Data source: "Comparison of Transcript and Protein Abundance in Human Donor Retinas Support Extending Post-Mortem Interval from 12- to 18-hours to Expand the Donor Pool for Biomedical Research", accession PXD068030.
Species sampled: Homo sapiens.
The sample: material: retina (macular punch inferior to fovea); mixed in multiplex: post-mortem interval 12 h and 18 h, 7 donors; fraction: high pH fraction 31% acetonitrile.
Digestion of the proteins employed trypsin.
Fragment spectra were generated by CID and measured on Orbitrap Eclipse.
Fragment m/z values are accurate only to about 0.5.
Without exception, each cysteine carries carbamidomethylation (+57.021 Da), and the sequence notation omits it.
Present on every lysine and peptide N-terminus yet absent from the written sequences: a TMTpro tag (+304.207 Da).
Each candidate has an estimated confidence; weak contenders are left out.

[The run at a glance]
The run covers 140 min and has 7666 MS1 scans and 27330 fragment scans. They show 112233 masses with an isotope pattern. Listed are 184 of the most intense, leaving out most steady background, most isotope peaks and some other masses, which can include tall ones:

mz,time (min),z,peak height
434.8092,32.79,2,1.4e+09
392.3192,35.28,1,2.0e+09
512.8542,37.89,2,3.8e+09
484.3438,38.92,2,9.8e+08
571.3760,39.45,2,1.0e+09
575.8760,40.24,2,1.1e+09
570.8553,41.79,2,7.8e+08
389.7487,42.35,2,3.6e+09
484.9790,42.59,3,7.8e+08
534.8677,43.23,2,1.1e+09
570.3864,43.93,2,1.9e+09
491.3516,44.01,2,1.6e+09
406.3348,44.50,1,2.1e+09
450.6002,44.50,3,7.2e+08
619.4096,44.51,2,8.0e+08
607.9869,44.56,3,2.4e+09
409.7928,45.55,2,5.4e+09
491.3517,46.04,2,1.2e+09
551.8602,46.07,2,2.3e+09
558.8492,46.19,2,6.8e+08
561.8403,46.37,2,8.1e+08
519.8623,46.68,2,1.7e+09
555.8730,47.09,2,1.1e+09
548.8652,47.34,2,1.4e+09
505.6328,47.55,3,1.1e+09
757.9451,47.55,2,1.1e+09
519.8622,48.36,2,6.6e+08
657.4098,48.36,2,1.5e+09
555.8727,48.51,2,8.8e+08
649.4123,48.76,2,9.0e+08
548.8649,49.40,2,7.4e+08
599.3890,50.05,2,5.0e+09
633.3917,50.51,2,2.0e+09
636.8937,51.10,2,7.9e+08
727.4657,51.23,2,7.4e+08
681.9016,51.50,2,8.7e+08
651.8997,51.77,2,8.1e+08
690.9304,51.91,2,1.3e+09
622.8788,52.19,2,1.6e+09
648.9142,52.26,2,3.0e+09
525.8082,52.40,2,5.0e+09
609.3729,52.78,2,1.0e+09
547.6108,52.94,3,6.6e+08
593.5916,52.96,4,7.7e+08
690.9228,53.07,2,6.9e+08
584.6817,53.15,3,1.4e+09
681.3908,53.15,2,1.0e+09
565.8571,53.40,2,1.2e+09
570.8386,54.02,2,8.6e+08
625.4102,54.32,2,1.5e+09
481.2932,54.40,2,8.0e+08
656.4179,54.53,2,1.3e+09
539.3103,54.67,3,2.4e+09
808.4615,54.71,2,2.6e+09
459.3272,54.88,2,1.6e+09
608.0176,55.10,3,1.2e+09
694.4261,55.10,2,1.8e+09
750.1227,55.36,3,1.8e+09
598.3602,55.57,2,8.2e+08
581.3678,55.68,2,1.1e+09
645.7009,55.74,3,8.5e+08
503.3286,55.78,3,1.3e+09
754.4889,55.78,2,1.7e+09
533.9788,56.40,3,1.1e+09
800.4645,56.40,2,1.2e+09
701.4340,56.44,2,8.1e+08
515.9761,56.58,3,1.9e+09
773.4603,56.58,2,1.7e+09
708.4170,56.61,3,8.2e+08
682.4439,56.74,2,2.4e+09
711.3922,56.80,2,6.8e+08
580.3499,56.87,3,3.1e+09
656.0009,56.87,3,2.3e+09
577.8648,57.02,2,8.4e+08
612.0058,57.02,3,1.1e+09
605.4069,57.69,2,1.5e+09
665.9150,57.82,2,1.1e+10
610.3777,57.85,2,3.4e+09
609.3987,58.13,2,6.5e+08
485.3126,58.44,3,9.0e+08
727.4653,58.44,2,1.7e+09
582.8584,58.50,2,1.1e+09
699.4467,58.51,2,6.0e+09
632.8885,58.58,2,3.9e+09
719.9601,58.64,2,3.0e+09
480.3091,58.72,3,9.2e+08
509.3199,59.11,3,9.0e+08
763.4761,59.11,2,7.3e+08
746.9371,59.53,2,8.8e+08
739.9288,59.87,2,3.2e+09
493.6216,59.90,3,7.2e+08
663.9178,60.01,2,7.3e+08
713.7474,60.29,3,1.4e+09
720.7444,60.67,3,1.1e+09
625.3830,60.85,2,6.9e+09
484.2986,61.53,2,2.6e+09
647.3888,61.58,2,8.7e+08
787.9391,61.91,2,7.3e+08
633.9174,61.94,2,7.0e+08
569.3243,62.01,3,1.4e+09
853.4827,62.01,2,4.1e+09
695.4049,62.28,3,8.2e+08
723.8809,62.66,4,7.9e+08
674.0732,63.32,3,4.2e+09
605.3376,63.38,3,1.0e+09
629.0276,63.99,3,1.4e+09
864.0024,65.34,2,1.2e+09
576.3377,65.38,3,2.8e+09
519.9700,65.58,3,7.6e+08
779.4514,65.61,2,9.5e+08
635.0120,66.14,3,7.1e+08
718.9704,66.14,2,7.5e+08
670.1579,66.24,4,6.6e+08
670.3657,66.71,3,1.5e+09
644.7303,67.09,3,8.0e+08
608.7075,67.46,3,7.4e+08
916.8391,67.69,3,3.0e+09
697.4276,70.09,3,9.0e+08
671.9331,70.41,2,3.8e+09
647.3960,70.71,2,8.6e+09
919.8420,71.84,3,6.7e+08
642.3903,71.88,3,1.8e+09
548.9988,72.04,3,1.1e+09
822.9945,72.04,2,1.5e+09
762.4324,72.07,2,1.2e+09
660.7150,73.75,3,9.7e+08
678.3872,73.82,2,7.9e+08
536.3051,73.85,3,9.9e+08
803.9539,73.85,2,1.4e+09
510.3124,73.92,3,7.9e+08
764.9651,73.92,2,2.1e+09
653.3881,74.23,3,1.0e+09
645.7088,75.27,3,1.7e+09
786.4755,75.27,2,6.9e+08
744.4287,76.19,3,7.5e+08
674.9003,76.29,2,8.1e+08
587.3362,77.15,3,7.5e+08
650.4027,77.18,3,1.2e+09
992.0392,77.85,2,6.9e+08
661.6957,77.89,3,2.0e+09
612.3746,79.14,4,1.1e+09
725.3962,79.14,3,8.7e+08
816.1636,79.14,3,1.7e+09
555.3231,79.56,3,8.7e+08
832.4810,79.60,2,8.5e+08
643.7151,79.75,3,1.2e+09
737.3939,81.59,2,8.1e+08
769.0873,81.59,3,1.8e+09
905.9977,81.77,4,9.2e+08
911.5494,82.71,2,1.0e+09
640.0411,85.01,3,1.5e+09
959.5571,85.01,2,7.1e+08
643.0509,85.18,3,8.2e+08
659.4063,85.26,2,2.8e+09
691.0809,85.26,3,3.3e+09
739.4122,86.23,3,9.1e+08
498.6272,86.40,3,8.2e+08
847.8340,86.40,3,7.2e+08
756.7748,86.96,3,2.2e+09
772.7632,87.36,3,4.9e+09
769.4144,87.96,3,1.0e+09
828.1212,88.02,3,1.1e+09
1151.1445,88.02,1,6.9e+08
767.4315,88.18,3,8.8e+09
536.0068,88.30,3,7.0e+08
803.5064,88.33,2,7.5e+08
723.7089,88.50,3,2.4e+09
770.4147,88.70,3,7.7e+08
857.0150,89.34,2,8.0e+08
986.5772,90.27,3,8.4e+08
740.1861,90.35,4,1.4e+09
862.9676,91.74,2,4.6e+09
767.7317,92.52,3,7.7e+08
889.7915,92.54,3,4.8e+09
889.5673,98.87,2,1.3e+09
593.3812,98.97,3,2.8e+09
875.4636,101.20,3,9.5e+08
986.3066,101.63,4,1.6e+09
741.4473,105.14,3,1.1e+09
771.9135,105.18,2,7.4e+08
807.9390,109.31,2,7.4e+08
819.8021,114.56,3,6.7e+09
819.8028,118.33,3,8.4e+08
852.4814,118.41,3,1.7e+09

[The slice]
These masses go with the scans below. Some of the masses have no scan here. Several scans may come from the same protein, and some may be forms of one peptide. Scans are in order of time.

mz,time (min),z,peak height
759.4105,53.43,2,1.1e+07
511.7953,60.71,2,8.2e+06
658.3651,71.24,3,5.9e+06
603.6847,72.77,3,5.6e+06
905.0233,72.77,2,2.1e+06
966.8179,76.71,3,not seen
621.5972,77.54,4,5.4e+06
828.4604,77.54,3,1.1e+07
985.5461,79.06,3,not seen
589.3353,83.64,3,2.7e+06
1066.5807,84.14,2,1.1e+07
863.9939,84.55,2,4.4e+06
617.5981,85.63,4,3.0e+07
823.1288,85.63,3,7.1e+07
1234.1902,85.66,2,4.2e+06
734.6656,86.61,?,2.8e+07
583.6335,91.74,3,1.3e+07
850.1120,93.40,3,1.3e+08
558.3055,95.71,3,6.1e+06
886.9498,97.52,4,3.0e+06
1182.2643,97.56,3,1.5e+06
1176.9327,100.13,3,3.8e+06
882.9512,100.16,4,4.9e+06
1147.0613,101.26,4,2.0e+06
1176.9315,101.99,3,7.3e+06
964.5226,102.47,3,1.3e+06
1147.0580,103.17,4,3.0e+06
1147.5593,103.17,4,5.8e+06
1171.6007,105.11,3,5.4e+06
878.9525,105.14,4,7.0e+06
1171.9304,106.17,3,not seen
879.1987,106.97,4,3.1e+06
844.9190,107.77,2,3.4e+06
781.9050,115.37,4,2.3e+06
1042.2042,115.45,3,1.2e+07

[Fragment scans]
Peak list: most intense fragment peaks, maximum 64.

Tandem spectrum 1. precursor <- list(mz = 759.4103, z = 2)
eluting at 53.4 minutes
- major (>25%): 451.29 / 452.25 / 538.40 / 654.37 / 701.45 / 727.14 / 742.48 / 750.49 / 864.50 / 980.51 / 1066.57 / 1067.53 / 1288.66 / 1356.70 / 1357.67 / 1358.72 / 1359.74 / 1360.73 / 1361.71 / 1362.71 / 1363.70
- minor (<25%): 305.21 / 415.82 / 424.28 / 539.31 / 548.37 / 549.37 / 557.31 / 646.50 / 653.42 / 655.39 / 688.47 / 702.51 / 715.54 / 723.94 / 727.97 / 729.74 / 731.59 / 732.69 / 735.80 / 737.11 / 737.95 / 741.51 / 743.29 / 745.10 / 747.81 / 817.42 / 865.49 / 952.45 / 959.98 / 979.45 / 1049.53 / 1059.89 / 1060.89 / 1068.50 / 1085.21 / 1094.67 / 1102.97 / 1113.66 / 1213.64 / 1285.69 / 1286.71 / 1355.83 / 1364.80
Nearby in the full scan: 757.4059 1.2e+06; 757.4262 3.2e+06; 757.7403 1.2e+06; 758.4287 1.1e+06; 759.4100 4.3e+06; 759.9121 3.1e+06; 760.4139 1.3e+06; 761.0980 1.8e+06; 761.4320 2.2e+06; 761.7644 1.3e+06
Identified fragments:
y1 +K	451.29
y2 +S	538.40
y3 +Y	701.45
y4 +Y	864.50
y5 +D	979.45
y6 +S	1066.57
b1 +F	452.25
b2 +S	539.31
b3 +D	654.37
b4 +Y	817.42
b5 +Y	980.51
b6 +S	1067.53
a1	424.28
a5	952.45
prec-H2O 2+	750.49
b3 isotope	655.39
y3 isotope	702.51
y4 isotope	865.49
b6 isotope	1068.50
Match: FSDYYSK (99%)
Source protein: Potassium voltage-gated channel subfamily V member 2 (KCNV2, Q8TDN2)

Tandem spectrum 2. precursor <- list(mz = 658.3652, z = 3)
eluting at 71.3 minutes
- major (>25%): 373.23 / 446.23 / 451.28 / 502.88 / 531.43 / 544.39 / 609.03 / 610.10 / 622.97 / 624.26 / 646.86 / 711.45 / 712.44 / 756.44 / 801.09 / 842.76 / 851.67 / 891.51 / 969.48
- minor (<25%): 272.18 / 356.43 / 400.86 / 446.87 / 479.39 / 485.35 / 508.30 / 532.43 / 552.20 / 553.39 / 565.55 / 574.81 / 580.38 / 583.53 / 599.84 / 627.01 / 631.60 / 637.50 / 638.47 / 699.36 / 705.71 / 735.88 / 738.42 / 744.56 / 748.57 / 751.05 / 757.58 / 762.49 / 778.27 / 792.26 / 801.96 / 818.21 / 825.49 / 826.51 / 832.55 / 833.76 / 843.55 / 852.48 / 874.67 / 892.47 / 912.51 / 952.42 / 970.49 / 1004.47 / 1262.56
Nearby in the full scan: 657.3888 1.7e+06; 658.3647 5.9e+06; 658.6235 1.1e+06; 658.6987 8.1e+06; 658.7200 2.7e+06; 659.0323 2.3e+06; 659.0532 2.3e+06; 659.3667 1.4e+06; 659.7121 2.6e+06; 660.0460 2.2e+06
Identified fragments:
y2 +PR	272.18
y3 +T	373.23
y6 +PQL	711.45
y6 2+	356.43
y7 +N	825.49
y8 +S	912.51
y9 +G	969.48
y9 2+	485.35
b5	891.51
b6 2+ +L	502.88
b7 2+ +G	531.43
b8 2+ +S	574.81
b11 2+ +NPQ	744.56
b12 2+ +L	801.09
b13 2+ +T	851.67
b9-H2O 2+	622.97
b13-H2O 2+	842.76
y14 2+ or b4	778.27
y6 isotope	712.44
b5 isotope	892.47
y9 isotope	970.49
Match: IAECLLGSNPQLTPR (99%)
Source protein: Potassium voltage-gated channel subfamily V member 2 (KCNV2, Q8TDN2)

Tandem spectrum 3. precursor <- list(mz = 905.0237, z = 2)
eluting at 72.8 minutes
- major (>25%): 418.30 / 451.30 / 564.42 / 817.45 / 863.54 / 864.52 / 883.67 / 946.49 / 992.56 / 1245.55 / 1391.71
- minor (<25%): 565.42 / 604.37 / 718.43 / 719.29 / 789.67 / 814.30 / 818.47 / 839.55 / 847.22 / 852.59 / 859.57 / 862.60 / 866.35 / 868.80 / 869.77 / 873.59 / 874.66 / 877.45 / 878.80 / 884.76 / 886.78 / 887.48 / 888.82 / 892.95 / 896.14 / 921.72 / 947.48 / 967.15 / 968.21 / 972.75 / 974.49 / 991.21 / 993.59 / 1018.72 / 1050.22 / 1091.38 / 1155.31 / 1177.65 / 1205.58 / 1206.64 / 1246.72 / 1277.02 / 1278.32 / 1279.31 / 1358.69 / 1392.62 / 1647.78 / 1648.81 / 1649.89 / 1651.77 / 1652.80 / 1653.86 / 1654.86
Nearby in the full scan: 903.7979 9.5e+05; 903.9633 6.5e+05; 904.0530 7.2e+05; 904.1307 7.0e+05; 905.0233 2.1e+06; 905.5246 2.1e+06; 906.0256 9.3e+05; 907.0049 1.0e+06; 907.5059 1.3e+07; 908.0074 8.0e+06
Identified fragments:
y1 +K	451.30
y2 +L	564.42
y5 +PSD	863.54
y6 +E	992.56
y8 +NV	1205.58
y9 +W	1391.71
b1 +I	418.30
b2 +W	604.37
b3 +N	718.43
b4 +V	817.45
b5 +E	946.49
b8 +PSD	1245.55
b9 +L	1358.69
y6-H2O	974.49
prec-H2O 2+	896.14
y2 isotope	565.42
b3 isotope	719.29
b4 isotope	818.47
y5 isotope	864.52
b5 isotope	947.48
y6 isotope	993.59
y8 isotope	1206.64
b8 isotope	1246.72
y9 isotope	1392.62
Match: IWNVEPSDLK (99%)
Source protein: Glycogen phosphorylase, liver form (PYGL, P06737)

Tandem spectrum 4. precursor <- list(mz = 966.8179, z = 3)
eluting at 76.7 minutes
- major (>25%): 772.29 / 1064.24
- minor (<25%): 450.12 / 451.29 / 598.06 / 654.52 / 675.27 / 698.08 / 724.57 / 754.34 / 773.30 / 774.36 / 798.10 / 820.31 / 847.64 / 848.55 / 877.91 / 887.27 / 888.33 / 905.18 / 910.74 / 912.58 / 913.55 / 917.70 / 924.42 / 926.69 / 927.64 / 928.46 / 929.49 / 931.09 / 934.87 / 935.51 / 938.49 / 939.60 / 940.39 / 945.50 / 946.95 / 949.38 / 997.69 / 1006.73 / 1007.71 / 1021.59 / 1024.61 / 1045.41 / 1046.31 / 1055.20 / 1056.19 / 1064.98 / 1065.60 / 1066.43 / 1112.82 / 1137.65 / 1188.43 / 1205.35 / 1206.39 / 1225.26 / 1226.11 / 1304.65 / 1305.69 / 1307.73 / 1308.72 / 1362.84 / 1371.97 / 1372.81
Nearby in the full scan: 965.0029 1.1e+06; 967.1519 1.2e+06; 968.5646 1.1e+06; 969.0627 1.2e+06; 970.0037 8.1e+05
Identified fragments:
y6	772.29
y7 +D	887.27
y9 +AS	1045.41
y10 +C	1205.35
y11 +V	1304.65
b8 2+	598.06
b9 +I	1307.73
b9 2+	654.52
b10 2+ +S	698.08
b12 2+ +AE	798.10
b13 2+ +V	847.64
b14 2+ +C	927.64
b16 2+ +AS	1006.73
b17 2+ +D	1064.24
b20 2+ +PPQ	1225.26
b22 2+ +CD	1362.84
b11-H2O 2+	724.57
y6 isotope	773.30
y7 isotope	888.33
y9 isotope	1046.31
y10 isotope	1206.39
b9 isotope	1308.72
Match: EHILQVLGISAEVCASDPPQCDR (99%)
Source protein: Prostamide/prostaglandin F synthase (PRXL2B, Q8TBF2)

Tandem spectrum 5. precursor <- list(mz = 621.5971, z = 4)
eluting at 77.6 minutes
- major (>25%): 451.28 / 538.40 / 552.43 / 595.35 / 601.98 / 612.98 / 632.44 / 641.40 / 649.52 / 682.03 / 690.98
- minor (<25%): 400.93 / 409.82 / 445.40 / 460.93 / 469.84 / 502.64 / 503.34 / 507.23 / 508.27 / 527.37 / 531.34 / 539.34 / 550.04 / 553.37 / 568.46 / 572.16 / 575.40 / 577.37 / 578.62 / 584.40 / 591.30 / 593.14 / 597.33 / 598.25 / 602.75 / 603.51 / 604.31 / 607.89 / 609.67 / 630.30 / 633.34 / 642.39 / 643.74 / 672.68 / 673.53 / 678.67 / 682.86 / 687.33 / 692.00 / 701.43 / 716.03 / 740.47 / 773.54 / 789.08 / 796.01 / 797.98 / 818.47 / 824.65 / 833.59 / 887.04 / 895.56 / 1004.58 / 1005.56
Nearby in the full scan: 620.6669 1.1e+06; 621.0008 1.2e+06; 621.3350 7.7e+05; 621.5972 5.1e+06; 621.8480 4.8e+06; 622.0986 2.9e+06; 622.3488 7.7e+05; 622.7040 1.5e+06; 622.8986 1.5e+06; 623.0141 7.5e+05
Identified fragments:
y1 +K	451.28
y2 +S	538.40
y3 +G	595.35
y6 2+ +PM[Oxidation]V	469.84
y8 2+ +ND	584.40
y9 2+ +N	641.40
y10 2+ +V	690.98
y11 2+ +V	740.47
y12 2+ +D	797.98
y13 2+ +A	833.59
b2 +LI	531.34
b3 +T	632.44
b5 +SV	818.47
b7 +AD	1004.58
b8 2+ +V	552.43
b9 2+ +V	601.98
b11 2+ +NN	716.03
b12 2+ +D	773.54
b14 2+ +PM[Oxidation]	895.56
y3-H2O	577.37
y10-H2O 2+	682.03
b4-H2O	701.43
a2	503.34
y2 isotope	539.34
b3 isotope	633.34
b7 isotope	1005.56
Match: LITSVADVVNNDPM[Oxidation]VGSK (99%)
Source protein: Glycogen phosphorylase, liver form (PYGL, P06737)

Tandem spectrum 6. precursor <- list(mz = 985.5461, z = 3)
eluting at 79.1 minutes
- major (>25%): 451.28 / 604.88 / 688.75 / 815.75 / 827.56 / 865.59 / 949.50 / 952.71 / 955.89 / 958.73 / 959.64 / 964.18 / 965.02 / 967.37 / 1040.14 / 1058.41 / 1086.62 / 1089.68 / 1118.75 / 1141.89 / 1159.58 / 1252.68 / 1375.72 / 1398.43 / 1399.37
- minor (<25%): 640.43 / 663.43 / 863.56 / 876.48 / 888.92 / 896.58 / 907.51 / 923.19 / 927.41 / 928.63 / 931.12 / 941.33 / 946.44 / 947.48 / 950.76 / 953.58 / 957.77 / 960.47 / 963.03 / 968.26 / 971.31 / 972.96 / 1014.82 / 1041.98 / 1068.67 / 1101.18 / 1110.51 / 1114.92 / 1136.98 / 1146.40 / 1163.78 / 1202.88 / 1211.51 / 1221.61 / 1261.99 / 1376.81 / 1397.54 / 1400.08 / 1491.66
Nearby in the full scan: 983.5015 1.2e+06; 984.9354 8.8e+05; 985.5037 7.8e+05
Identified fragments: none made
Match: no reliable match

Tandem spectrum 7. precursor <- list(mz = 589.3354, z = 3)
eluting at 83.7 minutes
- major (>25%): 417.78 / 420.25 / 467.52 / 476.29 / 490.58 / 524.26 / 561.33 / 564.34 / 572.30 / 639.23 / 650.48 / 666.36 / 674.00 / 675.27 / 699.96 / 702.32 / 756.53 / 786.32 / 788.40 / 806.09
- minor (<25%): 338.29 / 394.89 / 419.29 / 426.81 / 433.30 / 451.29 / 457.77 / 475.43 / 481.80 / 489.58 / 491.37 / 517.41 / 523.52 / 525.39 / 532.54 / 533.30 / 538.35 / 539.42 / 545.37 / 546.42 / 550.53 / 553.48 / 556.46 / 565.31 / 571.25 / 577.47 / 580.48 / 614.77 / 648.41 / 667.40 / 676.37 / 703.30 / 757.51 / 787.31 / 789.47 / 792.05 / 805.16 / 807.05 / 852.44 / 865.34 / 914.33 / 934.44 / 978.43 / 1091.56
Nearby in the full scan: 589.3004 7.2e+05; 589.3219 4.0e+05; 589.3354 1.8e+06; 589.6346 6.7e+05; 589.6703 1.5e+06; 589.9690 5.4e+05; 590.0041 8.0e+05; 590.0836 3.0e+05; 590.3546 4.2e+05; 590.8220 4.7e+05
Identified fragments:
y4	467.52
y5 +A	538.35
y6 +H	675.27
y6 2+	338.29
y7 +L	788.40
y7 2+	394.89
y8 2+ +I	451.29
y12 2+	674.00
b1 +D	420.25
b2 +P	517.41
b4 +AN	702.32
b5 +Y	865.34
b6 +I	978.43
b7 +L	1091.56
b8 2+ +H	614.77
b9 2+ +A	650.48
b10 2+ +V	699.96
b11 2+ +L	756.53
b12 2+ +V	806.09
y6 isotope	676.37
b4 isotope	703.30
y7 isotope	789.47
Match: DPANYILHAVLVH (99%)
Source protein: Ubiquitin carboxyl-terminal hydrolase 7 (USP7, Q93009)

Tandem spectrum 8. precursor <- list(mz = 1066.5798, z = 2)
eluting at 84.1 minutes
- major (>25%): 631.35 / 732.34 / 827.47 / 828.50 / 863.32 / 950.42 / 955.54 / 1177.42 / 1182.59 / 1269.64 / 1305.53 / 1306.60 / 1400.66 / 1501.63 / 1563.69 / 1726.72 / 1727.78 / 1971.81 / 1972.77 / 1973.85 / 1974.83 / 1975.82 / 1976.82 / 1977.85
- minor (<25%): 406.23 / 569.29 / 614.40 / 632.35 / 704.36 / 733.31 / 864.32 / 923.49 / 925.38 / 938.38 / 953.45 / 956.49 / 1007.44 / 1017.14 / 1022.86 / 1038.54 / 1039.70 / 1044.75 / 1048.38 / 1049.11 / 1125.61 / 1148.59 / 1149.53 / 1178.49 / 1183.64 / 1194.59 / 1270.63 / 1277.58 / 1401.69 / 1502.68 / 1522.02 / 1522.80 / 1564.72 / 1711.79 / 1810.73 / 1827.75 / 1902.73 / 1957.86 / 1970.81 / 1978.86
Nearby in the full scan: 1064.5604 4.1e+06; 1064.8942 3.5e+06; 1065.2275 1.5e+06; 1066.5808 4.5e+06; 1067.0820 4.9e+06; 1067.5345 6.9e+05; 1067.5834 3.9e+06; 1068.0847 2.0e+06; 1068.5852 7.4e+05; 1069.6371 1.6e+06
Identified fragments:
y5	631.35
y7 +PV	827.47
y8 +Q	955.54
y10 +GL	1125.61
y11 +G	1182.59
y12 +S	1269.64
y13 +M	1400.66
y14 +Y	1563.69
y15 +Y	1726.72
b1 +T	406.23
b2 +Y	569.29
b3 +Y	732.34
b4 +M	863.32
b5 +S	950.42
b6 +G	1007.44
b8 +GL	1177.42
b9 +Q	1305.53
b11 +PV	1501.63
b13 +PI	1711.79
b14 +V	1810.73
b15 +F	1957.86
y5-NH3	614.40
y8-NH3	938.38
a3	704.36
a9	1277.58
y5 isotope	632.35
b3 isotope	733.31
y7 isotope	828.50
b4 isotope	864.32
y8 isotope	956.49
b8 isotope	1178.49
y11 isotope	1183.64
y12 isotope	1270.63
b9 isotope	1306.60
y13 isotope	1401.69
b11 isotope	1502.68
y14 isotope	1564.72
y15 isotope	1727.78
Match: TYYMSGGLQPVPIVFR (99%)
Source protein: Pyruvate dehydrogenase E1 component subunit beta, mitochondrial (PDHB, P11177)

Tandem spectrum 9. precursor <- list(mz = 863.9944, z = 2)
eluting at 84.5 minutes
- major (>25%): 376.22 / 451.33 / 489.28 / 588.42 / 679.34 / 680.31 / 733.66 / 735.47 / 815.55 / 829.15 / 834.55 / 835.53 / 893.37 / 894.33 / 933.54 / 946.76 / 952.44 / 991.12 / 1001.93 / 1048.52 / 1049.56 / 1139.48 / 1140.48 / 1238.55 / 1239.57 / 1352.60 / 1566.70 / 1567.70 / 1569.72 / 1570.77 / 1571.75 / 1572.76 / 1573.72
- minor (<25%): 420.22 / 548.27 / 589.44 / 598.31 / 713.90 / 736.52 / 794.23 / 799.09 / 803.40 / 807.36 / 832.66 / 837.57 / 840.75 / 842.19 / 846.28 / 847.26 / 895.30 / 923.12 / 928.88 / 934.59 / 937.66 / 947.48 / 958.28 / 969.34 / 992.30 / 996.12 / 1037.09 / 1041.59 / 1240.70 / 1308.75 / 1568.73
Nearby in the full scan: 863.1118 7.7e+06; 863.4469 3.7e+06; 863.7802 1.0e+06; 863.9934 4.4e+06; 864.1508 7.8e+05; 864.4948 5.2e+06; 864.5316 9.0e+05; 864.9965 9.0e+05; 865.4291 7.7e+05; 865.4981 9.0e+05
Identified fragments:
y6	679.34
y7 +D	794.23
y8 +V	893.37
y10 +FV	1139.48
y11 +V	1238.55
b1 +A	376.22
b2 +I	489.28
b3 +V	588.42
b4 +F	735.47
b5 +V	834.55
b6 +V	933.54
b7 +D	1048.52
b3 isotope	589.44
b6 isotope	934.59
b7 isotope	1049.56
Match: AIVFVVDSAAFQR (99%)
Source protein: Signal recognition particle receptor subunit beta (SRPRB, Q9Y5M8)

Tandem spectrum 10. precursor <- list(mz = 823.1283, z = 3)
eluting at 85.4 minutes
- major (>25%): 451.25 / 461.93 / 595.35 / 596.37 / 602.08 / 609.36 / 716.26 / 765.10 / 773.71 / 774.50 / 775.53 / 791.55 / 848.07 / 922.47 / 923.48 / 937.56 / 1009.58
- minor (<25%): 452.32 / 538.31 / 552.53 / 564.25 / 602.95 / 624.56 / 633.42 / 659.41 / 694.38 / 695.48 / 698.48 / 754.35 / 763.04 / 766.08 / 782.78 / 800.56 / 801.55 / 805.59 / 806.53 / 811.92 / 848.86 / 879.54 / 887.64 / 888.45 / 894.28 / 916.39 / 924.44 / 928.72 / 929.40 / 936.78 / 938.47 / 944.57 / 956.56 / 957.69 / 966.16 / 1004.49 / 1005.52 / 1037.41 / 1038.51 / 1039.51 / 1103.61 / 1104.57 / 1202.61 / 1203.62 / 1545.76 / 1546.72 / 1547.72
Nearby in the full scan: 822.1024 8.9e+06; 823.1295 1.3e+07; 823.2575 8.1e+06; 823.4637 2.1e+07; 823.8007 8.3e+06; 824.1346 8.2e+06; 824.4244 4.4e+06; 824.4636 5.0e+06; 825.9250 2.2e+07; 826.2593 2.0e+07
Relative to scan 5, this peptide measures about 16.00 Da lighter. Shared peaks include that scan's b7, b9 2+, b12 2+, y1, y2 and y3. Shifted by that mass, divided by the ion's charge: that scan's b14 2+ to 887.64, y6 2+ to 461.93, y9 2+ to 633.42.
Identified fragments:
y1 +K	451.25
y2 +S	538.31
y3 +G	595.35
y4 +V	694.38
y6 +PM	922.47
y6 2+	461.93
y7 +D	1037.41
y9 2+ +NN	633.42
b7	1004.49
b8 +V	1103.61
b9 +V	1202.61
b9 2+	602.08
b12 +NND	1545.76
b12 2+	773.71
b14 2+ +PM	887.64
b16-H2O 2+	956.56
y1 isotope	452.32
y3 isotope	596.37
y4 isotope	695.48
y7 isotope	1038.51
b9 isotope	1203.62
Match: LITSVADVVNNDPMVGSK (99%)
Source protein: Glycogen phosphorylase, liver form (PYGL, P06737)

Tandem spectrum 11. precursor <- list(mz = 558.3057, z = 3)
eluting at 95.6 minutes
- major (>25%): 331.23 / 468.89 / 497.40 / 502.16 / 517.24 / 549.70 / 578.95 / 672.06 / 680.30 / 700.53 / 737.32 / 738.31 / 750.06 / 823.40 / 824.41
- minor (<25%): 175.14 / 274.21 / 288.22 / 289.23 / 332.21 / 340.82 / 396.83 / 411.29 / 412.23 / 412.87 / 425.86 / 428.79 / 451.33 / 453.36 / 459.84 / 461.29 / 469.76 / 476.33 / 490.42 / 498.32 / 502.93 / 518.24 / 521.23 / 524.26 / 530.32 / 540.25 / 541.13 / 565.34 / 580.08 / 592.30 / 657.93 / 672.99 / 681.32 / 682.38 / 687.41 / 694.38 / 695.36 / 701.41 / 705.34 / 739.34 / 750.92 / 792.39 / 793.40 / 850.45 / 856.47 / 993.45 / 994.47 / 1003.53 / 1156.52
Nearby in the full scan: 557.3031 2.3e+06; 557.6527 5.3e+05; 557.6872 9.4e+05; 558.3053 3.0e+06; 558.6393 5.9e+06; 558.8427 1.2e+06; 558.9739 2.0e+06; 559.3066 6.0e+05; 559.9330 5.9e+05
Identified fragments:
y1 +R	175.14
y2 +V	274.21
y3 +G	331.23
y4 +W	517.24
y5 +Y	680.30
y5 2+	340.82
y6 +G	737.32
y7 +L	850.45
y7 2+	425.86
y8 2+ +E	490.42
b2 +FL	565.34
b3 +E	694.38
b4 +E	823.40
b4 2+	412.23
b5 2+ +L	468.89
b6 +G	993.45
b6 2+	497.40
b7 +Y	1156.52
b7 2+	578.95
b8 2+ +W	672.06
b9 2+ +G	700.53
b10 2+ +V	750.06
b5-H2O 2+	459.84
y4 isotope	518.24
y5 isotope	681.32
b3 isotope	695.36
y6 isotope	738.31
b4 isotope	824.41
b6 isotope	994.47
Match: FLEELGYWGVR (99%)
Source protein: Potassium voltage-gated channel subfamily V member 2 (KCNV2, Q8TDN2)

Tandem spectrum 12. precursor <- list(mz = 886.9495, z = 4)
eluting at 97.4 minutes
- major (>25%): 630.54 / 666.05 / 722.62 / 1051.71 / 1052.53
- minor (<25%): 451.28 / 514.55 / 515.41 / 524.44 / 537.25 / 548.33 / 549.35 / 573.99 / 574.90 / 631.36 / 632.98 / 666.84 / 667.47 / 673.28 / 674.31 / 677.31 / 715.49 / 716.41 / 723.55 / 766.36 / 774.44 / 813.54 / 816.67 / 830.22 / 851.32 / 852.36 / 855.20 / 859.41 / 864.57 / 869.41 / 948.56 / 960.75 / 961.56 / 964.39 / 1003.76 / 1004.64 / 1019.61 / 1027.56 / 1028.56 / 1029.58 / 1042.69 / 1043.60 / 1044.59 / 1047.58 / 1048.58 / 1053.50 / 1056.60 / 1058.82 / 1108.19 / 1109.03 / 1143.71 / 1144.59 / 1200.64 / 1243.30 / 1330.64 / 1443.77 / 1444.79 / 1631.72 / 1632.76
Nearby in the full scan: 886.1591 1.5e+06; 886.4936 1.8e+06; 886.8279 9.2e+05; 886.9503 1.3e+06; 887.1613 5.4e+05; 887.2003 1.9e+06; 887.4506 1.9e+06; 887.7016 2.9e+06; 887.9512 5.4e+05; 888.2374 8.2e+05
Identified fragments:
y4	537.25
y7 +NTV	851.32
y12 2+	715.49
y14 2+ +PV	813.54
y18 2+	1051.71
y19 2+ +L	1108.19
y20 2+ +A	1143.71
b5	948.56
b6 +V	1047.58
b6 2+	524.44
b7 2+ +V	573.99
b8 2+ +L	630.54
b9 +A	1330.64
b9 2+	666.05
b10 +L	1443.77
b10 2+	722.62
b14 2+	960.75
b16 2+ +PV	1058.82
y18-H2O 2+	1042.69
b6 isotope	1048.58
b10 isotope	1444.79
Match: WIDTQVVLALPYDTPVPGYM[Oxidation]NNTVNTM[Oxidation]R (90%)
Source protein: Glycogen phosphorylase, liver form (PYGL, P06737)

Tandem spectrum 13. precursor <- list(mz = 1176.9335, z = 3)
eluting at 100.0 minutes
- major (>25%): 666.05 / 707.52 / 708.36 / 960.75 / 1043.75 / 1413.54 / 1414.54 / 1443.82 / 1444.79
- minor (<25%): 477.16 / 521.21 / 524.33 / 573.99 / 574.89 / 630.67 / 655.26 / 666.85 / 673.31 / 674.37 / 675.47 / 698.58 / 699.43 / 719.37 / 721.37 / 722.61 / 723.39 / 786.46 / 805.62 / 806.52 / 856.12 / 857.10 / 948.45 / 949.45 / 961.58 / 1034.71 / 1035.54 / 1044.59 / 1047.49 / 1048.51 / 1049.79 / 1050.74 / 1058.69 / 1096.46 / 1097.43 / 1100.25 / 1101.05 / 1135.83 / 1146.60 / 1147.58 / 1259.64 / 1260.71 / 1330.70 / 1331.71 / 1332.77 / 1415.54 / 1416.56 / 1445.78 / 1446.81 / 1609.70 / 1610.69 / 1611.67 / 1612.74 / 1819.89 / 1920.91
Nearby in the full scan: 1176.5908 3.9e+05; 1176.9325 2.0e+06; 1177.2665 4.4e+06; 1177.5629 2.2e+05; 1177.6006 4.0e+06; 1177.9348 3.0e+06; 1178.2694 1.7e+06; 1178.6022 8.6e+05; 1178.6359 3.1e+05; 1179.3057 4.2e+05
Relative to scan 12, this peptide measures about 15.99 Da lighter. Recurring here: scan 12's b6 2+, b7 2+, b9, b9 2+, b10, b10 2+, b14 2+ and b16 2+. Shifted by that mass, divided by the ion's charge: scan 12's y4 to 521.21, y12 2+ to 707.52, y14 2+ to 805.62, y18 2+ to 1043.75, y19 2+ to 1100.25.
Identified fragments:
y4	521.21
y6 +TV	721.37
y8 +NN	949.45
y9 +M[Oxidation]	1096.46
y12 +PGY	1413.54
y12 2+	707.52
y14 +PV	1609.70
y14 2+	805.62
y15 2+ +T	856.12
y18 2+ +PYD	1043.75
y19 2+ +L	1100.25
b3 +WID	719.37
b5 +TQ	948.45
b6 +V	1047.49
b6 2+	524.33
b7 +V	1146.60
b7 2+	573.99
b9 +LA	1330.70
b9 2+	666.05
b10 +L	1443.82
b10 2+	722.61
b14 2+	960.75
b16 2+ +PV	1058.69
b16-H2O 2+	1049.79
y10 2+ or b8 2+	630.67
b6 isotope	1048.51
y9 isotope	1097.43
b7 isotope	1147.58
b9 isotope	1331.71
y12 isotope	1414.54
b10 isotope	1444.79
y14 isotope	1610.69
Match: WIDTQVVLALPYDTPVPGYM[Oxidation]NNTVNTMR (99%)
Source protein: Glycogen phosphorylase, liver form (PYGL, P06737)

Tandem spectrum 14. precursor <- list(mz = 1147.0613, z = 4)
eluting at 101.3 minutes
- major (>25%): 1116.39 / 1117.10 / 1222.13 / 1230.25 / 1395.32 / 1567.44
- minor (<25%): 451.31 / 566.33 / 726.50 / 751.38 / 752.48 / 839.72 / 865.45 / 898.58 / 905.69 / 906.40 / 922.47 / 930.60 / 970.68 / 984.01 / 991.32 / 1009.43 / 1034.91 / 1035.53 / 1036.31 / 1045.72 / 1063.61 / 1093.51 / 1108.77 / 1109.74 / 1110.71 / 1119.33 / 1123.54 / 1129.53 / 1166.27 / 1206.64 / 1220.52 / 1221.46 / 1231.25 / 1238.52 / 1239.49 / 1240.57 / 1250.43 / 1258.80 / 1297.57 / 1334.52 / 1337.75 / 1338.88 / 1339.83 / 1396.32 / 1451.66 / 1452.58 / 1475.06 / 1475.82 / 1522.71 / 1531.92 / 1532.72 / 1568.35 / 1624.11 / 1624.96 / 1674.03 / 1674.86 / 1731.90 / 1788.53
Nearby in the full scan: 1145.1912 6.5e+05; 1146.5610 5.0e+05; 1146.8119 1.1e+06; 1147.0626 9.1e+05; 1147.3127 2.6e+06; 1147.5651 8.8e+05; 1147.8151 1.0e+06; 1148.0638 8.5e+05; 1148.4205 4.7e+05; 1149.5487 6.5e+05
Identified fragments:
y1 +K	451.31
y2 +D	566.33
y4 +GQ	751.38
y5 +N	865.45
y6 +G	922.47
y7 +S	1009.43
y8 +N	1123.54
y9 +D	1238.52
y10 +V	1337.75
y11 +N	1451.66
y11 2+	726.50
y12 +A	1522.71
y14 2+ +CL	898.58
y17 2+ +GCL	1063.61
b6	1093.51
b7 +L	1206.64
b11 2+	970.68
b13 2+ +EF	1108.77
b14 2+ +D	1166.27
b15 2+ +Q	1230.25
b17 2+ +GC	1338.88
b18 2+ +L	1395.32
b19 2+ +C	1475.06
b20 2+ +L	1531.92
b21 2+ +A	1567.44
b23 2+ +NV	1674.03
b25 2+ +DN	1788.53
y9-H2O	1220.52
y16 2+ or b12 2+	1034.91
y20 2+ or b16 2+	1258.80
y4 isotope	752.48
y9 isotope	1239.49
y11 isotope	1452.58
Match: DWWSTILGDKEEFDQGCLCLANVDNSGNGQDK as its M+1 isotope (98%)
Source protein: Protein PTHB1 (BBS9, Q3SYG4)

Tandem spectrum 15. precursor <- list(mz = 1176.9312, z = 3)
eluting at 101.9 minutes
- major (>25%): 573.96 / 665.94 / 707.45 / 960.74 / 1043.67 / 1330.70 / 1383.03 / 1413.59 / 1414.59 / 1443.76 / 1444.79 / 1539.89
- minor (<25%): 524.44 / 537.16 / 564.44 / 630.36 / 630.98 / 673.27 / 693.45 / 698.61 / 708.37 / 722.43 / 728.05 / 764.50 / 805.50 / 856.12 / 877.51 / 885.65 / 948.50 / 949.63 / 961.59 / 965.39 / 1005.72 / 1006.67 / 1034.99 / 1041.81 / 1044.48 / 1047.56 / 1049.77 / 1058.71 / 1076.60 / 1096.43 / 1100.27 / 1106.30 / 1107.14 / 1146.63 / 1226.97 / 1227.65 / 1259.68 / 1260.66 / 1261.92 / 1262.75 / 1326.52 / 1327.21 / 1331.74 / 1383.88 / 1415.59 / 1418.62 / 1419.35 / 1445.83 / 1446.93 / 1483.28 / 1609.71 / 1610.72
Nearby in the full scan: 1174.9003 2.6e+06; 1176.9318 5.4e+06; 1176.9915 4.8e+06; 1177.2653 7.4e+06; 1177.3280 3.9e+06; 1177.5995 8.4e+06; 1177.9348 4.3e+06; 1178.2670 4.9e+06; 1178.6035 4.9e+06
Same precursor as scan 13, but 2 min later. A modification may sit on another residue here, which would move the fragments between the two sites. Shared peaks include that scan's y9, y12, y12 2+, y14, y14 2+, y15 2+, y18 2+ and y19 2+.
Identified fragments:
y4	537.16
y8	965.39
y9 +M	1096.43
y12 +PGY	1413.59
y12 2+	707.45
y14 +PV	1609.71
y14 2+	805.50
y15 2+ +T	856.12
y18 2+ +PYD	1043.67
y19 2+ +L	1100.27
b5	948.50
b6 +V	1047.56
b7 +V	1146.63
b9 +LA	1330.70
b9 2+	665.94
b10 +L	1443.76
b14 2+	960.74
b16 2+ +PV	1058.71
b16-H2O 2+	1049.77
y10 2+ or b8 2+	630.36
b8 or y10	1259.68
b9 isotope	1331.74
y12 isotope	1414.59
b10 isotope	1444.79
y14 isotope	1610.72
Match: WIDTQVVLALPYDTPVPGYMNNTVNTM[Oxidation]R (75%); WIDTQVVLALPYDTPVPGYM[Oxidation]NNTVNTMR (15%)
Source protein: Glycogen phosphorylase, liver form (PYGL, P06737)

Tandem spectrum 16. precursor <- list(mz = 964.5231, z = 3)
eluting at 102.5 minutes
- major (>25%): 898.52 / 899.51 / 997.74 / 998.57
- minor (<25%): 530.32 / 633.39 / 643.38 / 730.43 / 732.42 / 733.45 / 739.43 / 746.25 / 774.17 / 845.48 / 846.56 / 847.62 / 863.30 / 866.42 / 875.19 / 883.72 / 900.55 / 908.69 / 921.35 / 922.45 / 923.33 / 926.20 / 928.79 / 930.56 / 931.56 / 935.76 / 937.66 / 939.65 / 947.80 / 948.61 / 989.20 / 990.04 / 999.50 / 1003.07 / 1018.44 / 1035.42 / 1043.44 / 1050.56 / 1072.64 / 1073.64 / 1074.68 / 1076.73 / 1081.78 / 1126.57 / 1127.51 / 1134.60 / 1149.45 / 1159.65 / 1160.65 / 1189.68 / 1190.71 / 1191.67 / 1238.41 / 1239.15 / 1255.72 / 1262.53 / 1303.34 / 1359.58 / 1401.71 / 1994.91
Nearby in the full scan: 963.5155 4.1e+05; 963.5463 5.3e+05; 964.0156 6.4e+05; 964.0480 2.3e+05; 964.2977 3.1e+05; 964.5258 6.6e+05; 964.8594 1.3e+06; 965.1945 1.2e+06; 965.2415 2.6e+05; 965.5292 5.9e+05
Identified fragments:
y4	530.32
y5 +L	643.38
y6 +S	730.43
y8 +PA	898.52
y10 +EV	1126.57
y12 +FQ	1401.71
b3 +SLQ	633.39
b4 +V	732.42
b5 +L	845.48
b7 +NL	1072.64
b8 +S	1159.65
b11 2+ +GNC	746.25
b14 2+ +FQE	947.80
b15 2+ +V	997.74
b17 2+ +PA	1081.78
b22 2+	1359.58
b4 isotope	733.45
y10 isotope	1127.51
b8 isotope	1160.65
Match: SLQVLNLSGNCFQEVPASLLELR (99%)
Source protein: Leucine-rich repeat-containing protein 58 (LRRC58, Q96CX6)

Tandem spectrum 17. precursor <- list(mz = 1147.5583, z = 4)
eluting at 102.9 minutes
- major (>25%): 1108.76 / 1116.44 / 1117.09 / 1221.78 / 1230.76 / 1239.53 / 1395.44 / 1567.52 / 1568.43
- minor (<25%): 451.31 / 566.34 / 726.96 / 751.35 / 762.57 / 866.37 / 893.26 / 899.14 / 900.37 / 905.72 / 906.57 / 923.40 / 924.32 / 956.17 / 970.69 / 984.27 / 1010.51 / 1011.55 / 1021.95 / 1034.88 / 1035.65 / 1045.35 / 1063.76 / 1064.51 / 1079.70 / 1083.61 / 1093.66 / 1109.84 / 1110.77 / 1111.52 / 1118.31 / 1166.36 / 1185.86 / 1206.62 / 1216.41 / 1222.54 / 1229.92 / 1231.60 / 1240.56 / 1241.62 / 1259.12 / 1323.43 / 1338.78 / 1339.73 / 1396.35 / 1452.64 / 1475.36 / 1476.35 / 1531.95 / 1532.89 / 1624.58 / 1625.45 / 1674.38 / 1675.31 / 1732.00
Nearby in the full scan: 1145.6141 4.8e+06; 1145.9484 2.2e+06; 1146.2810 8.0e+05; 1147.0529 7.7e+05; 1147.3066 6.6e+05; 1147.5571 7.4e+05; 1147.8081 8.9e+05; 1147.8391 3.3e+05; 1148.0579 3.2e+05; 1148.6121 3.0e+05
Identified fragments:
y1 +K	451.31
y2 +D	566.34
y4 +GQ	751.35
y5 +N[Deamidated]	866.37
y6 +G	923.40
y7 +S	1010.51
y9 +DN	1239.53
y11 +NV	1452.64
y11 2+	726.96
y12 2+ +A	762.57
y14 2+ +CL	899.14
y16 2+ +CL	1035.65
y19 2+ +DQG	1185.86
y21 2+ +EF	1323.43
b6	1093.66
b7 +L	1206.62
b11 2+	970.69
b13 2+ +EF	1108.76
b14 2+ +D	1166.36
b17 2+ +QGC	1338.78
b18 2+ +L	1395.44
b19 2+ +C	1475.36
b20 2+ +L	1531.95
b21 2+ +A	1567.52
b22 2+ +N	1624.58
y20 2+ or b16 2+	1259.12
y6 isotope	924.32
y7 isotope	1011.55
y9 isotope	1240.56
Match: DWWSTILGDKEEFDQGCLCLANVDNSGN[Deamidated]GQDK as its M+2 isotope (90%)
Source protein: Protein PTHB1 (BBS9, Q3SYG4)

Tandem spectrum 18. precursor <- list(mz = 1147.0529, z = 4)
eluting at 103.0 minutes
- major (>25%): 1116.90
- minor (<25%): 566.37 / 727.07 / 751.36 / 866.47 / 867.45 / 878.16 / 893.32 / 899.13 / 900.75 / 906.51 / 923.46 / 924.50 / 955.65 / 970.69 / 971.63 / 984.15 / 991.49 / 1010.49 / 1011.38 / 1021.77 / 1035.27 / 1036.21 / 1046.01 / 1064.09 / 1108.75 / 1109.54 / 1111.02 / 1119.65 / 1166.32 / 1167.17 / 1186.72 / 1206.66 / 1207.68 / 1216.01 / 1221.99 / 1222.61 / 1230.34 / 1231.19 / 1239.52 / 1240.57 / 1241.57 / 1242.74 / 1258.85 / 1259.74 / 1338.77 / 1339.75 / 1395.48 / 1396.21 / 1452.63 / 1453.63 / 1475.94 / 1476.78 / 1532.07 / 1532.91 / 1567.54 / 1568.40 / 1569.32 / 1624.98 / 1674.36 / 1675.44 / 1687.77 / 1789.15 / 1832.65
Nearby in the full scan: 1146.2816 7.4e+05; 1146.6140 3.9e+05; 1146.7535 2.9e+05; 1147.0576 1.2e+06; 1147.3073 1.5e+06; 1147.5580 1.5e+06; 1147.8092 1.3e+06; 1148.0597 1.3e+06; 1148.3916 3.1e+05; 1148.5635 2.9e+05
Identified fragments:
y2 +DK	566.37
y4 +GQ	751.36
y5 +N[Deamidated]	866.47
y6 +G	923.46
y7 +S	1010.49
y9 +DN	1239.52
y11 +NV	1452.63
y11 2+	727.07
y14 2+ +CLA	899.13
y15 2+ +L	955.65
b7	1206.66
b11 2+	970.69
b13 2+ +EF	1108.75
b14 2+ +D	1166.32
b15 2+ +Q	1230.34
b18 2+ +GCL	1395.48
b21 2+ +CLA	1567.54
y9-NH3	1222.61
b12 2+ or y16 2+	1035.27
y10 or b17 2+	1338.77
y5 isotope	867.45
y6 isotope	924.50
y7 isotope	1011.38
b7 isotope	1207.68
y9 isotope	1240.57
y11 isotope	1453.63
Match: DWWSTILGDKEEFDQGCLCLANVDNSGN[Deamidated]GQDK (95%)
Source protein: Protein PTHB1 (BBS9, Q3SYG4)

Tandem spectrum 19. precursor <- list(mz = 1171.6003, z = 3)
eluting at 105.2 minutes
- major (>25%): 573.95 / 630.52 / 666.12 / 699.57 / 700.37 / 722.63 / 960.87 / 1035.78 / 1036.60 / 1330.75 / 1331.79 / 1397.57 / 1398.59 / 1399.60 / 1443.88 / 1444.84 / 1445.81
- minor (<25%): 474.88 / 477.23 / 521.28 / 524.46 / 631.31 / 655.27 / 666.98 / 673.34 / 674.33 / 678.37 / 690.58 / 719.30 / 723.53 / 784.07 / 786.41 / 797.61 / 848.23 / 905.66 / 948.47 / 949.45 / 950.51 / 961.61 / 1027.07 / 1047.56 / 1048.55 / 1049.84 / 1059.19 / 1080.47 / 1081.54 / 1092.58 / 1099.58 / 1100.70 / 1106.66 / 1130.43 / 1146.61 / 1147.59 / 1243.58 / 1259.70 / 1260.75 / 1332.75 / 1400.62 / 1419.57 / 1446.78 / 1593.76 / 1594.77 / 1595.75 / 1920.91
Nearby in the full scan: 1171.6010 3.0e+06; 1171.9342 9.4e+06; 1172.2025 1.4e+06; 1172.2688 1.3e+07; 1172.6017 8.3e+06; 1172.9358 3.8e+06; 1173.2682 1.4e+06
Compared with scan 13, the neutral mass is about 16.00 Da lighter. Shared peaks include scan 13's b7 2+, b9, b9 2+, b10, b10 2+, b14 2+, y4 and y8. Shifted by that mass, divided by the ion's charge: that scan's y9 to 1080.47, y12 to 1397.57, y12 2+ to 699.57, y14 to 1593.76, y14 2+ to 797.61.
Identified fragments:
y4	521.28
y8	949.45
y9 +M	1080.47
y10 +Y	1243.58
y12 +PG	1397.57
y12 2+	699.57
y14 +PV	1593.76
y14 2+	797.61
y15 2+ +T	848.23
y16 2+ +D	905.66
y18 2+ +PY	1035.78
b3 +WID	719.30
b5 +TQ	948.47
b5 2+	474.88
b6 +V	1047.56
b6 2+	524.46
b7 +V	1146.61
b7 2+	573.95
b8 +L	1259.70
b8 2+	630.52
b9 +A	1330.75
b9 2+	666.12
b10 +L	1443.88
b10 2+	722.63
b14 2+	960.87
b16-H2O 2+	1049.84
y8 isotope	950.51
b6 isotope	1048.55
y9 isotope	1081.54
b7 isotope	1147.59
b8 isotope	1260.75
b9 isotope	1331.79
y12 isotope	1398.59
b10 isotope	1444.84
y14 isotope	1594.77
Match: WIDTQVVLALPYDTPVPGYMNNTVNTMR (99%)
Source protein: Glycogen phosphorylase, liver form (PYGL, P06737)

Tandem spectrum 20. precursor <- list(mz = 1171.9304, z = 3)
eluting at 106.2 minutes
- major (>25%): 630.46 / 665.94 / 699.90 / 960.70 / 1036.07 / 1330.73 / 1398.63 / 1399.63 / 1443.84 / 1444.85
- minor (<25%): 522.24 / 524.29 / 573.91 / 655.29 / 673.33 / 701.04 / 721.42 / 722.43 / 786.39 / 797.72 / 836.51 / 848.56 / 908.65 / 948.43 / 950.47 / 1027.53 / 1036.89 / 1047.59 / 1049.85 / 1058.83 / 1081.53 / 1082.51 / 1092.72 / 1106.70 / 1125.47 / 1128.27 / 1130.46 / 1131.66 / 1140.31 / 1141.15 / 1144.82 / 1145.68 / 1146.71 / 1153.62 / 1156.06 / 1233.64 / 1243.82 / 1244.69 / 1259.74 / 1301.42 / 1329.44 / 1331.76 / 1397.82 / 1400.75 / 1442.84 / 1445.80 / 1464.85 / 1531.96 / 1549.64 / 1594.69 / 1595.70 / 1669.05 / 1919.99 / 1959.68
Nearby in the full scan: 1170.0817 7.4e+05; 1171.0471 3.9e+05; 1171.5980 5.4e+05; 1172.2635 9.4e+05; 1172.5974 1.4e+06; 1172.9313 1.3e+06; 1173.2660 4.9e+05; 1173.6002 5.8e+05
Identified fragments:
y4	522.24
y6 +TV	722.43
y7 +N	836.51
y8 +N	950.47
y9 +M	1081.53
y12 +PGY	1398.63
y12 2+	699.90
y14 +PV	1594.69
y14 2+	797.72
y15 2+ +T	848.56
y18 2+ +PYD	1036.07
y19 2+ +L	1092.72
y20 2+ +A	1128.27
b5	948.43
b6 +V	1047.59
b6 2+	524.29
b7 +V	1146.71
b7 2+	573.91
b8 +L	1259.74
b8 2+	630.46
b9 2+ +A	665.94
b10 +L	1443.84
b14	1919.99
b14 2+	960.70
b16 2+ +PV	1058.83
b16-H2O 2+	1049.85
b9 or b21-H2O 2+	1330.73
y9 isotope	1082.51
y12 isotope	1399.63
b10 isotope	1444.85
y14 isotope	1595.70
Match: WIDTQVVLALPYDTPVPGYMNNTVN[Deamidated]TMR (45%); WIDTQVVLALPYDTPVPGYMNN[Deamidated]TVNTMR (45%); WIDTQVVLALPYDTPVPGYMN[Deamidated]NTVNTMR (5%)
Source protein: Glycogen phosphorylase, liver form (PYGL, P06737)

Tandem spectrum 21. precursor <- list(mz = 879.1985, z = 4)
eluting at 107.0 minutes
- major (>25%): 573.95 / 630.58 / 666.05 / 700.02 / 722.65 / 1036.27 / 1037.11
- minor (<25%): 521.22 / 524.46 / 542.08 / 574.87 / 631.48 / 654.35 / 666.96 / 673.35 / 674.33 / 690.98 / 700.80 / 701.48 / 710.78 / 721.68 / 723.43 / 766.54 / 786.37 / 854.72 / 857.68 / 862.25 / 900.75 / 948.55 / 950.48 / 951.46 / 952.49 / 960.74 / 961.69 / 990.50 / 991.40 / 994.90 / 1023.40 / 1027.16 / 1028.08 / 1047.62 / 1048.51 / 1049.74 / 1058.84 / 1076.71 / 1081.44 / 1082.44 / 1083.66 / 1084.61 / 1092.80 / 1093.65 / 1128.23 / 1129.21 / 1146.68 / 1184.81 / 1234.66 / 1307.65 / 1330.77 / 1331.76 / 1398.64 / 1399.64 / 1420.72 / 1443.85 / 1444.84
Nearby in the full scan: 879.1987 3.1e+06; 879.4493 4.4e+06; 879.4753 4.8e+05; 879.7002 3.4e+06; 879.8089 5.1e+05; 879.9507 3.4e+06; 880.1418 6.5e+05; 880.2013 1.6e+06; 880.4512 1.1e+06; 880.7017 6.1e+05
Compared with scan 19, this peptide measures about 0.99 Da heavier. Shared peaks include that scan's b9, b9 2+, b10, b10 2+, b14 2+, y4, y12 2+ and y18 2+.
Identified fragments:
y4	521.22
y8	950.48
y9 +M	1081.44
y12 +PGY	1398.64
y12 2+	700.02
y18 2+	1036.27
y19 2+ +L	1092.80
y20 2+ +A	1128.23
y21 2+ +L	1184.81
b5	948.55
b6 +V	1047.62
b6 2+	524.46
b7 +V	1146.68
b7 2+	573.95
b8 2+ +L	630.58
b9 +A	1330.77
b9 2+	666.05
b10 +L	1443.85
b10 2+	722.65
b14 2+	960.74
b16 2+ +PV	1058.84
y18-H2O 2+	1027.16
b3-H2O	701.48
y8 isotope	951.46
b6 isotope	1048.51
y9 isotope	1082.44
b9 isotope	1331.76
y12 isotope	1399.64
b10 isotope	1444.84
Match: WIDTQVVLALPYDTPVPGYMNN[Deamidated]TVNTMR (55%); WIDTQVVLALPYDTPVPGYMN[Deamidated]NTVNTMR (35%)
Source protein: Glycogen phosphorylase, liver form (PYGL, P06737)

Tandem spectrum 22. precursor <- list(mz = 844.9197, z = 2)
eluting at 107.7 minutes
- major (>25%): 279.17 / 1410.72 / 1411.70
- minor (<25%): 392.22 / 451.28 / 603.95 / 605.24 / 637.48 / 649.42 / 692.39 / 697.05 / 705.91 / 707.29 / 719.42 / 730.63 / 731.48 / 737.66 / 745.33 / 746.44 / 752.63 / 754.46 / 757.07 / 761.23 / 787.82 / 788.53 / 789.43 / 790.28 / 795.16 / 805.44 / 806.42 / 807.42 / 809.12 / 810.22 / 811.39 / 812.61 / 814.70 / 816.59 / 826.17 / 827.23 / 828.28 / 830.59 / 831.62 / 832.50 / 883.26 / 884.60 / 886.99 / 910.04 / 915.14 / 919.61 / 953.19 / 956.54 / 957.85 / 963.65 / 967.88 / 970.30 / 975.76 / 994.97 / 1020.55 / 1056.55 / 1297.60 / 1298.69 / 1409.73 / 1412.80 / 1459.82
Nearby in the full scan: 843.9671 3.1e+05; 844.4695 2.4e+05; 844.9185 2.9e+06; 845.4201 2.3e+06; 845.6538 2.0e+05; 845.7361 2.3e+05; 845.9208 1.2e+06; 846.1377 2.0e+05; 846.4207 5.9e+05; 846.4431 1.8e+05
Identified fragments:
y2 +PY	279.17
y3 +L	392.22
b3 +LDW	719.42
b4 +S	806.42
b8	1297.60
b9 +L	1410.72
b4-H2O	788.53
b4 isotope	807.42
b8 isotope	1298.69
b9 isotope	1411.70
Match: LDWSPSCFLPY (75%)
Source protein: Protein PTHB1 (BBS9, Q3SYG4), if the peptide is right

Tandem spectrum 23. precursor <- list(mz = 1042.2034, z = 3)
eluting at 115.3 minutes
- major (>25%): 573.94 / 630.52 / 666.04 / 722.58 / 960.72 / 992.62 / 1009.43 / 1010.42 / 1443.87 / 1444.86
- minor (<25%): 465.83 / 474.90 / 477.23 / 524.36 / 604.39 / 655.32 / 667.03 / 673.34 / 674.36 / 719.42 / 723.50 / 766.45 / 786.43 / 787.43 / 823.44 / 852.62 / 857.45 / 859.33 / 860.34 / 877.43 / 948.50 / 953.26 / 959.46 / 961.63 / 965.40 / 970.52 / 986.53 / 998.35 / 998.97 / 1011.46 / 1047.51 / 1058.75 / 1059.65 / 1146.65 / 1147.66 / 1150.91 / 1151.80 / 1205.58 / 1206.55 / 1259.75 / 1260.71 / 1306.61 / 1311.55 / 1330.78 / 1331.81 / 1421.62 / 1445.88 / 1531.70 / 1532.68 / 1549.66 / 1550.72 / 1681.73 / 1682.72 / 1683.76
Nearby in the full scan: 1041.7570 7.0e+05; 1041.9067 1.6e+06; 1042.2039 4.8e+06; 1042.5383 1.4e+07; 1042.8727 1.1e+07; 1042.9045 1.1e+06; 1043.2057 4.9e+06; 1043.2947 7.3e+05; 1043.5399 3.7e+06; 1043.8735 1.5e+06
Relative to scan 19, the neutral mass is about 388.19 Da lighter. The peaks in common include that scan's b7 2+, b8, b8 2+, b9, b9 2+, b10, b10 2+ and b14 2+. Moved by the same mass: scan 19's y12 to 1009.43 (y9 here), y14 to 1205.58 (y11 here).
Identified fragments:
y9	1009.43
y11 +PV	1205.58
y12 +T	1306.61
y13 +D	1421.62
y15 +PY	1681.73
b2 +WI	604.39
b3 +D	719.42
b5 +TQ	948.50
b6 +V	1047.51
b6 2+	524.36
b7 +V	1146.65
b7 2+	573.94
b8 +L	1259.75
b8 2+	630.52
b9 +A	1330.78
b9 2+	666.04
b10 +L	1443.87
b10 2+	722.58
b12 2+ +PY	852.62
b14 2+ +DT	960.72
b16 2+ +PV	1058.75
y9 isotope	1010.42
b7 isotope	1147.66
y11 isotope	1206.55
b8 isotope	1260.71
b9 isotope	1331.81
b10 isotope	1444.86
y15 isotope	1682.72
Match: WIDTQVVLALPYDTPVPGYMNNTVN (99%)
Source protein: Glycogen phosphorylase, liver form (PYGL, P06737)

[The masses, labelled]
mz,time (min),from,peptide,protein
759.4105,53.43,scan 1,FSDYYSK,KCNV2
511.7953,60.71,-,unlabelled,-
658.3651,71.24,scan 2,IAECLLGSNPQLTPR,KCNV2
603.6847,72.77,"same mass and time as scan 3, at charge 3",IWNVEPSDLK,PYGL
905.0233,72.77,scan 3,IWNVEPSDLK,PYGL
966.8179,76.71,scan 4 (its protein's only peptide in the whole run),EHILQVLGISAEVCASDPPQCDR,PRXL2B (rests on one peptide)
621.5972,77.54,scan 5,LITSVADVVNNDPM[Oxidation]VGSK,PYGL
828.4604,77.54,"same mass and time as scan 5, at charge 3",LITSVADVVNNDPM[Oxidation]VGSK,PYGL
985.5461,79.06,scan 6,unlabelled,-
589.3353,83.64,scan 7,DPANYILHAVLVH,USP7
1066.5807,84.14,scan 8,TYYMSGGLQPVPIVFR,PDHB
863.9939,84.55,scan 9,AIVFVVDSAAFQR,SRPRB
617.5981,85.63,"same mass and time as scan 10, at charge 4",LITSVADVVNNDPMVGSK,PYGL
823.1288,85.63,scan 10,LITSVADVVNNDPMVGSK,PYGL
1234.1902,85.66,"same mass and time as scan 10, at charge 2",LITSVADVVNNDPMVGSK,PYGL
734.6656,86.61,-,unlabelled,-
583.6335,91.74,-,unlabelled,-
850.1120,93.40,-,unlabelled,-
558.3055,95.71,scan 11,FLEELGYWGVR,KCNV2
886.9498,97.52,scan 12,WIDTQVVLALPYDTPVPGYM[Oxidation]NNTVNTM[Oxidation]R,PYGL
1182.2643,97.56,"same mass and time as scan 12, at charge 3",WIDTQVVLALPYDTPVPGYM[Oxidation]NNTVNTM[Oxidation]R,PYGL
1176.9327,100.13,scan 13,WIDTQVVLALPYDTPVPGYM[Oxidation]NNTVNTMR,PYGL
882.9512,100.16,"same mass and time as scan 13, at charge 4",WIDTQVVLALPYDTPVPGYM[Oxidation]NNTVNTMR,PYGL
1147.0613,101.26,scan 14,DWWSTILGDKEEFDQGCLCLANVDNSGNGQDK as its M+1 isotope,BBS9
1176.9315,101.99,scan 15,WIDTQVVLALPYDTPVPGYMNNTVNTM[Oxidation]R (site uncertain),PYGL
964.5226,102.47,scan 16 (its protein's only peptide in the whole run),SLQVLNLSGNCFQEVPASLLELR,LRRC58 (rests on one peptide)
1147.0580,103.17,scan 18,DWWSTILGDKEEFDQGCLCLANVDNSGN[Deamidated]GQDK,BBS9
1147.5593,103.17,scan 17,DWWSTILGDKEEFDQGCLCLANVDNSGN[Deamidated]GQDK as its M+2 isotope,BBS9
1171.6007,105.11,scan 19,WIDTQVVLALPYDTPVPGYMNNTVNTMR,PYGL
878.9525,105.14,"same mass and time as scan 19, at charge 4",WIDTQVVLALPYDTPVPGYMNNTVNTMR,PYGL
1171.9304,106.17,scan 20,WIDTQVVLALPYDTPVPGYMNNTVN[Deamidated]TMR (site uncertain),PYGL
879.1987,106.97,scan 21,WIDTQVVLALPYDTPVPGYMNN[Deamidated]TVNTMR (site uncertain),PYGL
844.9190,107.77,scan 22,LDWSPSCFLPY (uncertain),"BBS9, if the peptide is right"
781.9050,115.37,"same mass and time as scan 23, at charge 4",WIDTQVVLALPYDTPVPGYMNNTVN,PYGL
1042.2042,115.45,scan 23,WIDTQVVLALPYDTPVPGYMNNTVN,PYGL

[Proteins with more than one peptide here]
- Scans 1, 2 and 11: 3 peptides of Potassium voltage-gated channel subfamily V member 2 (KCNV2, Q8TDN2). These scans cover residues 181-191, 496-502 and 528-542 of its 545 residues.
- Scans 3, 5, 10, 12, 13, 15, 19, 20, 21 and 23: 4 peptides of Glycogen phosphorylase, liver form (PYGL, P06737). These scans cover residues 216-243, 623-640 and 825-834 of its 847 residues.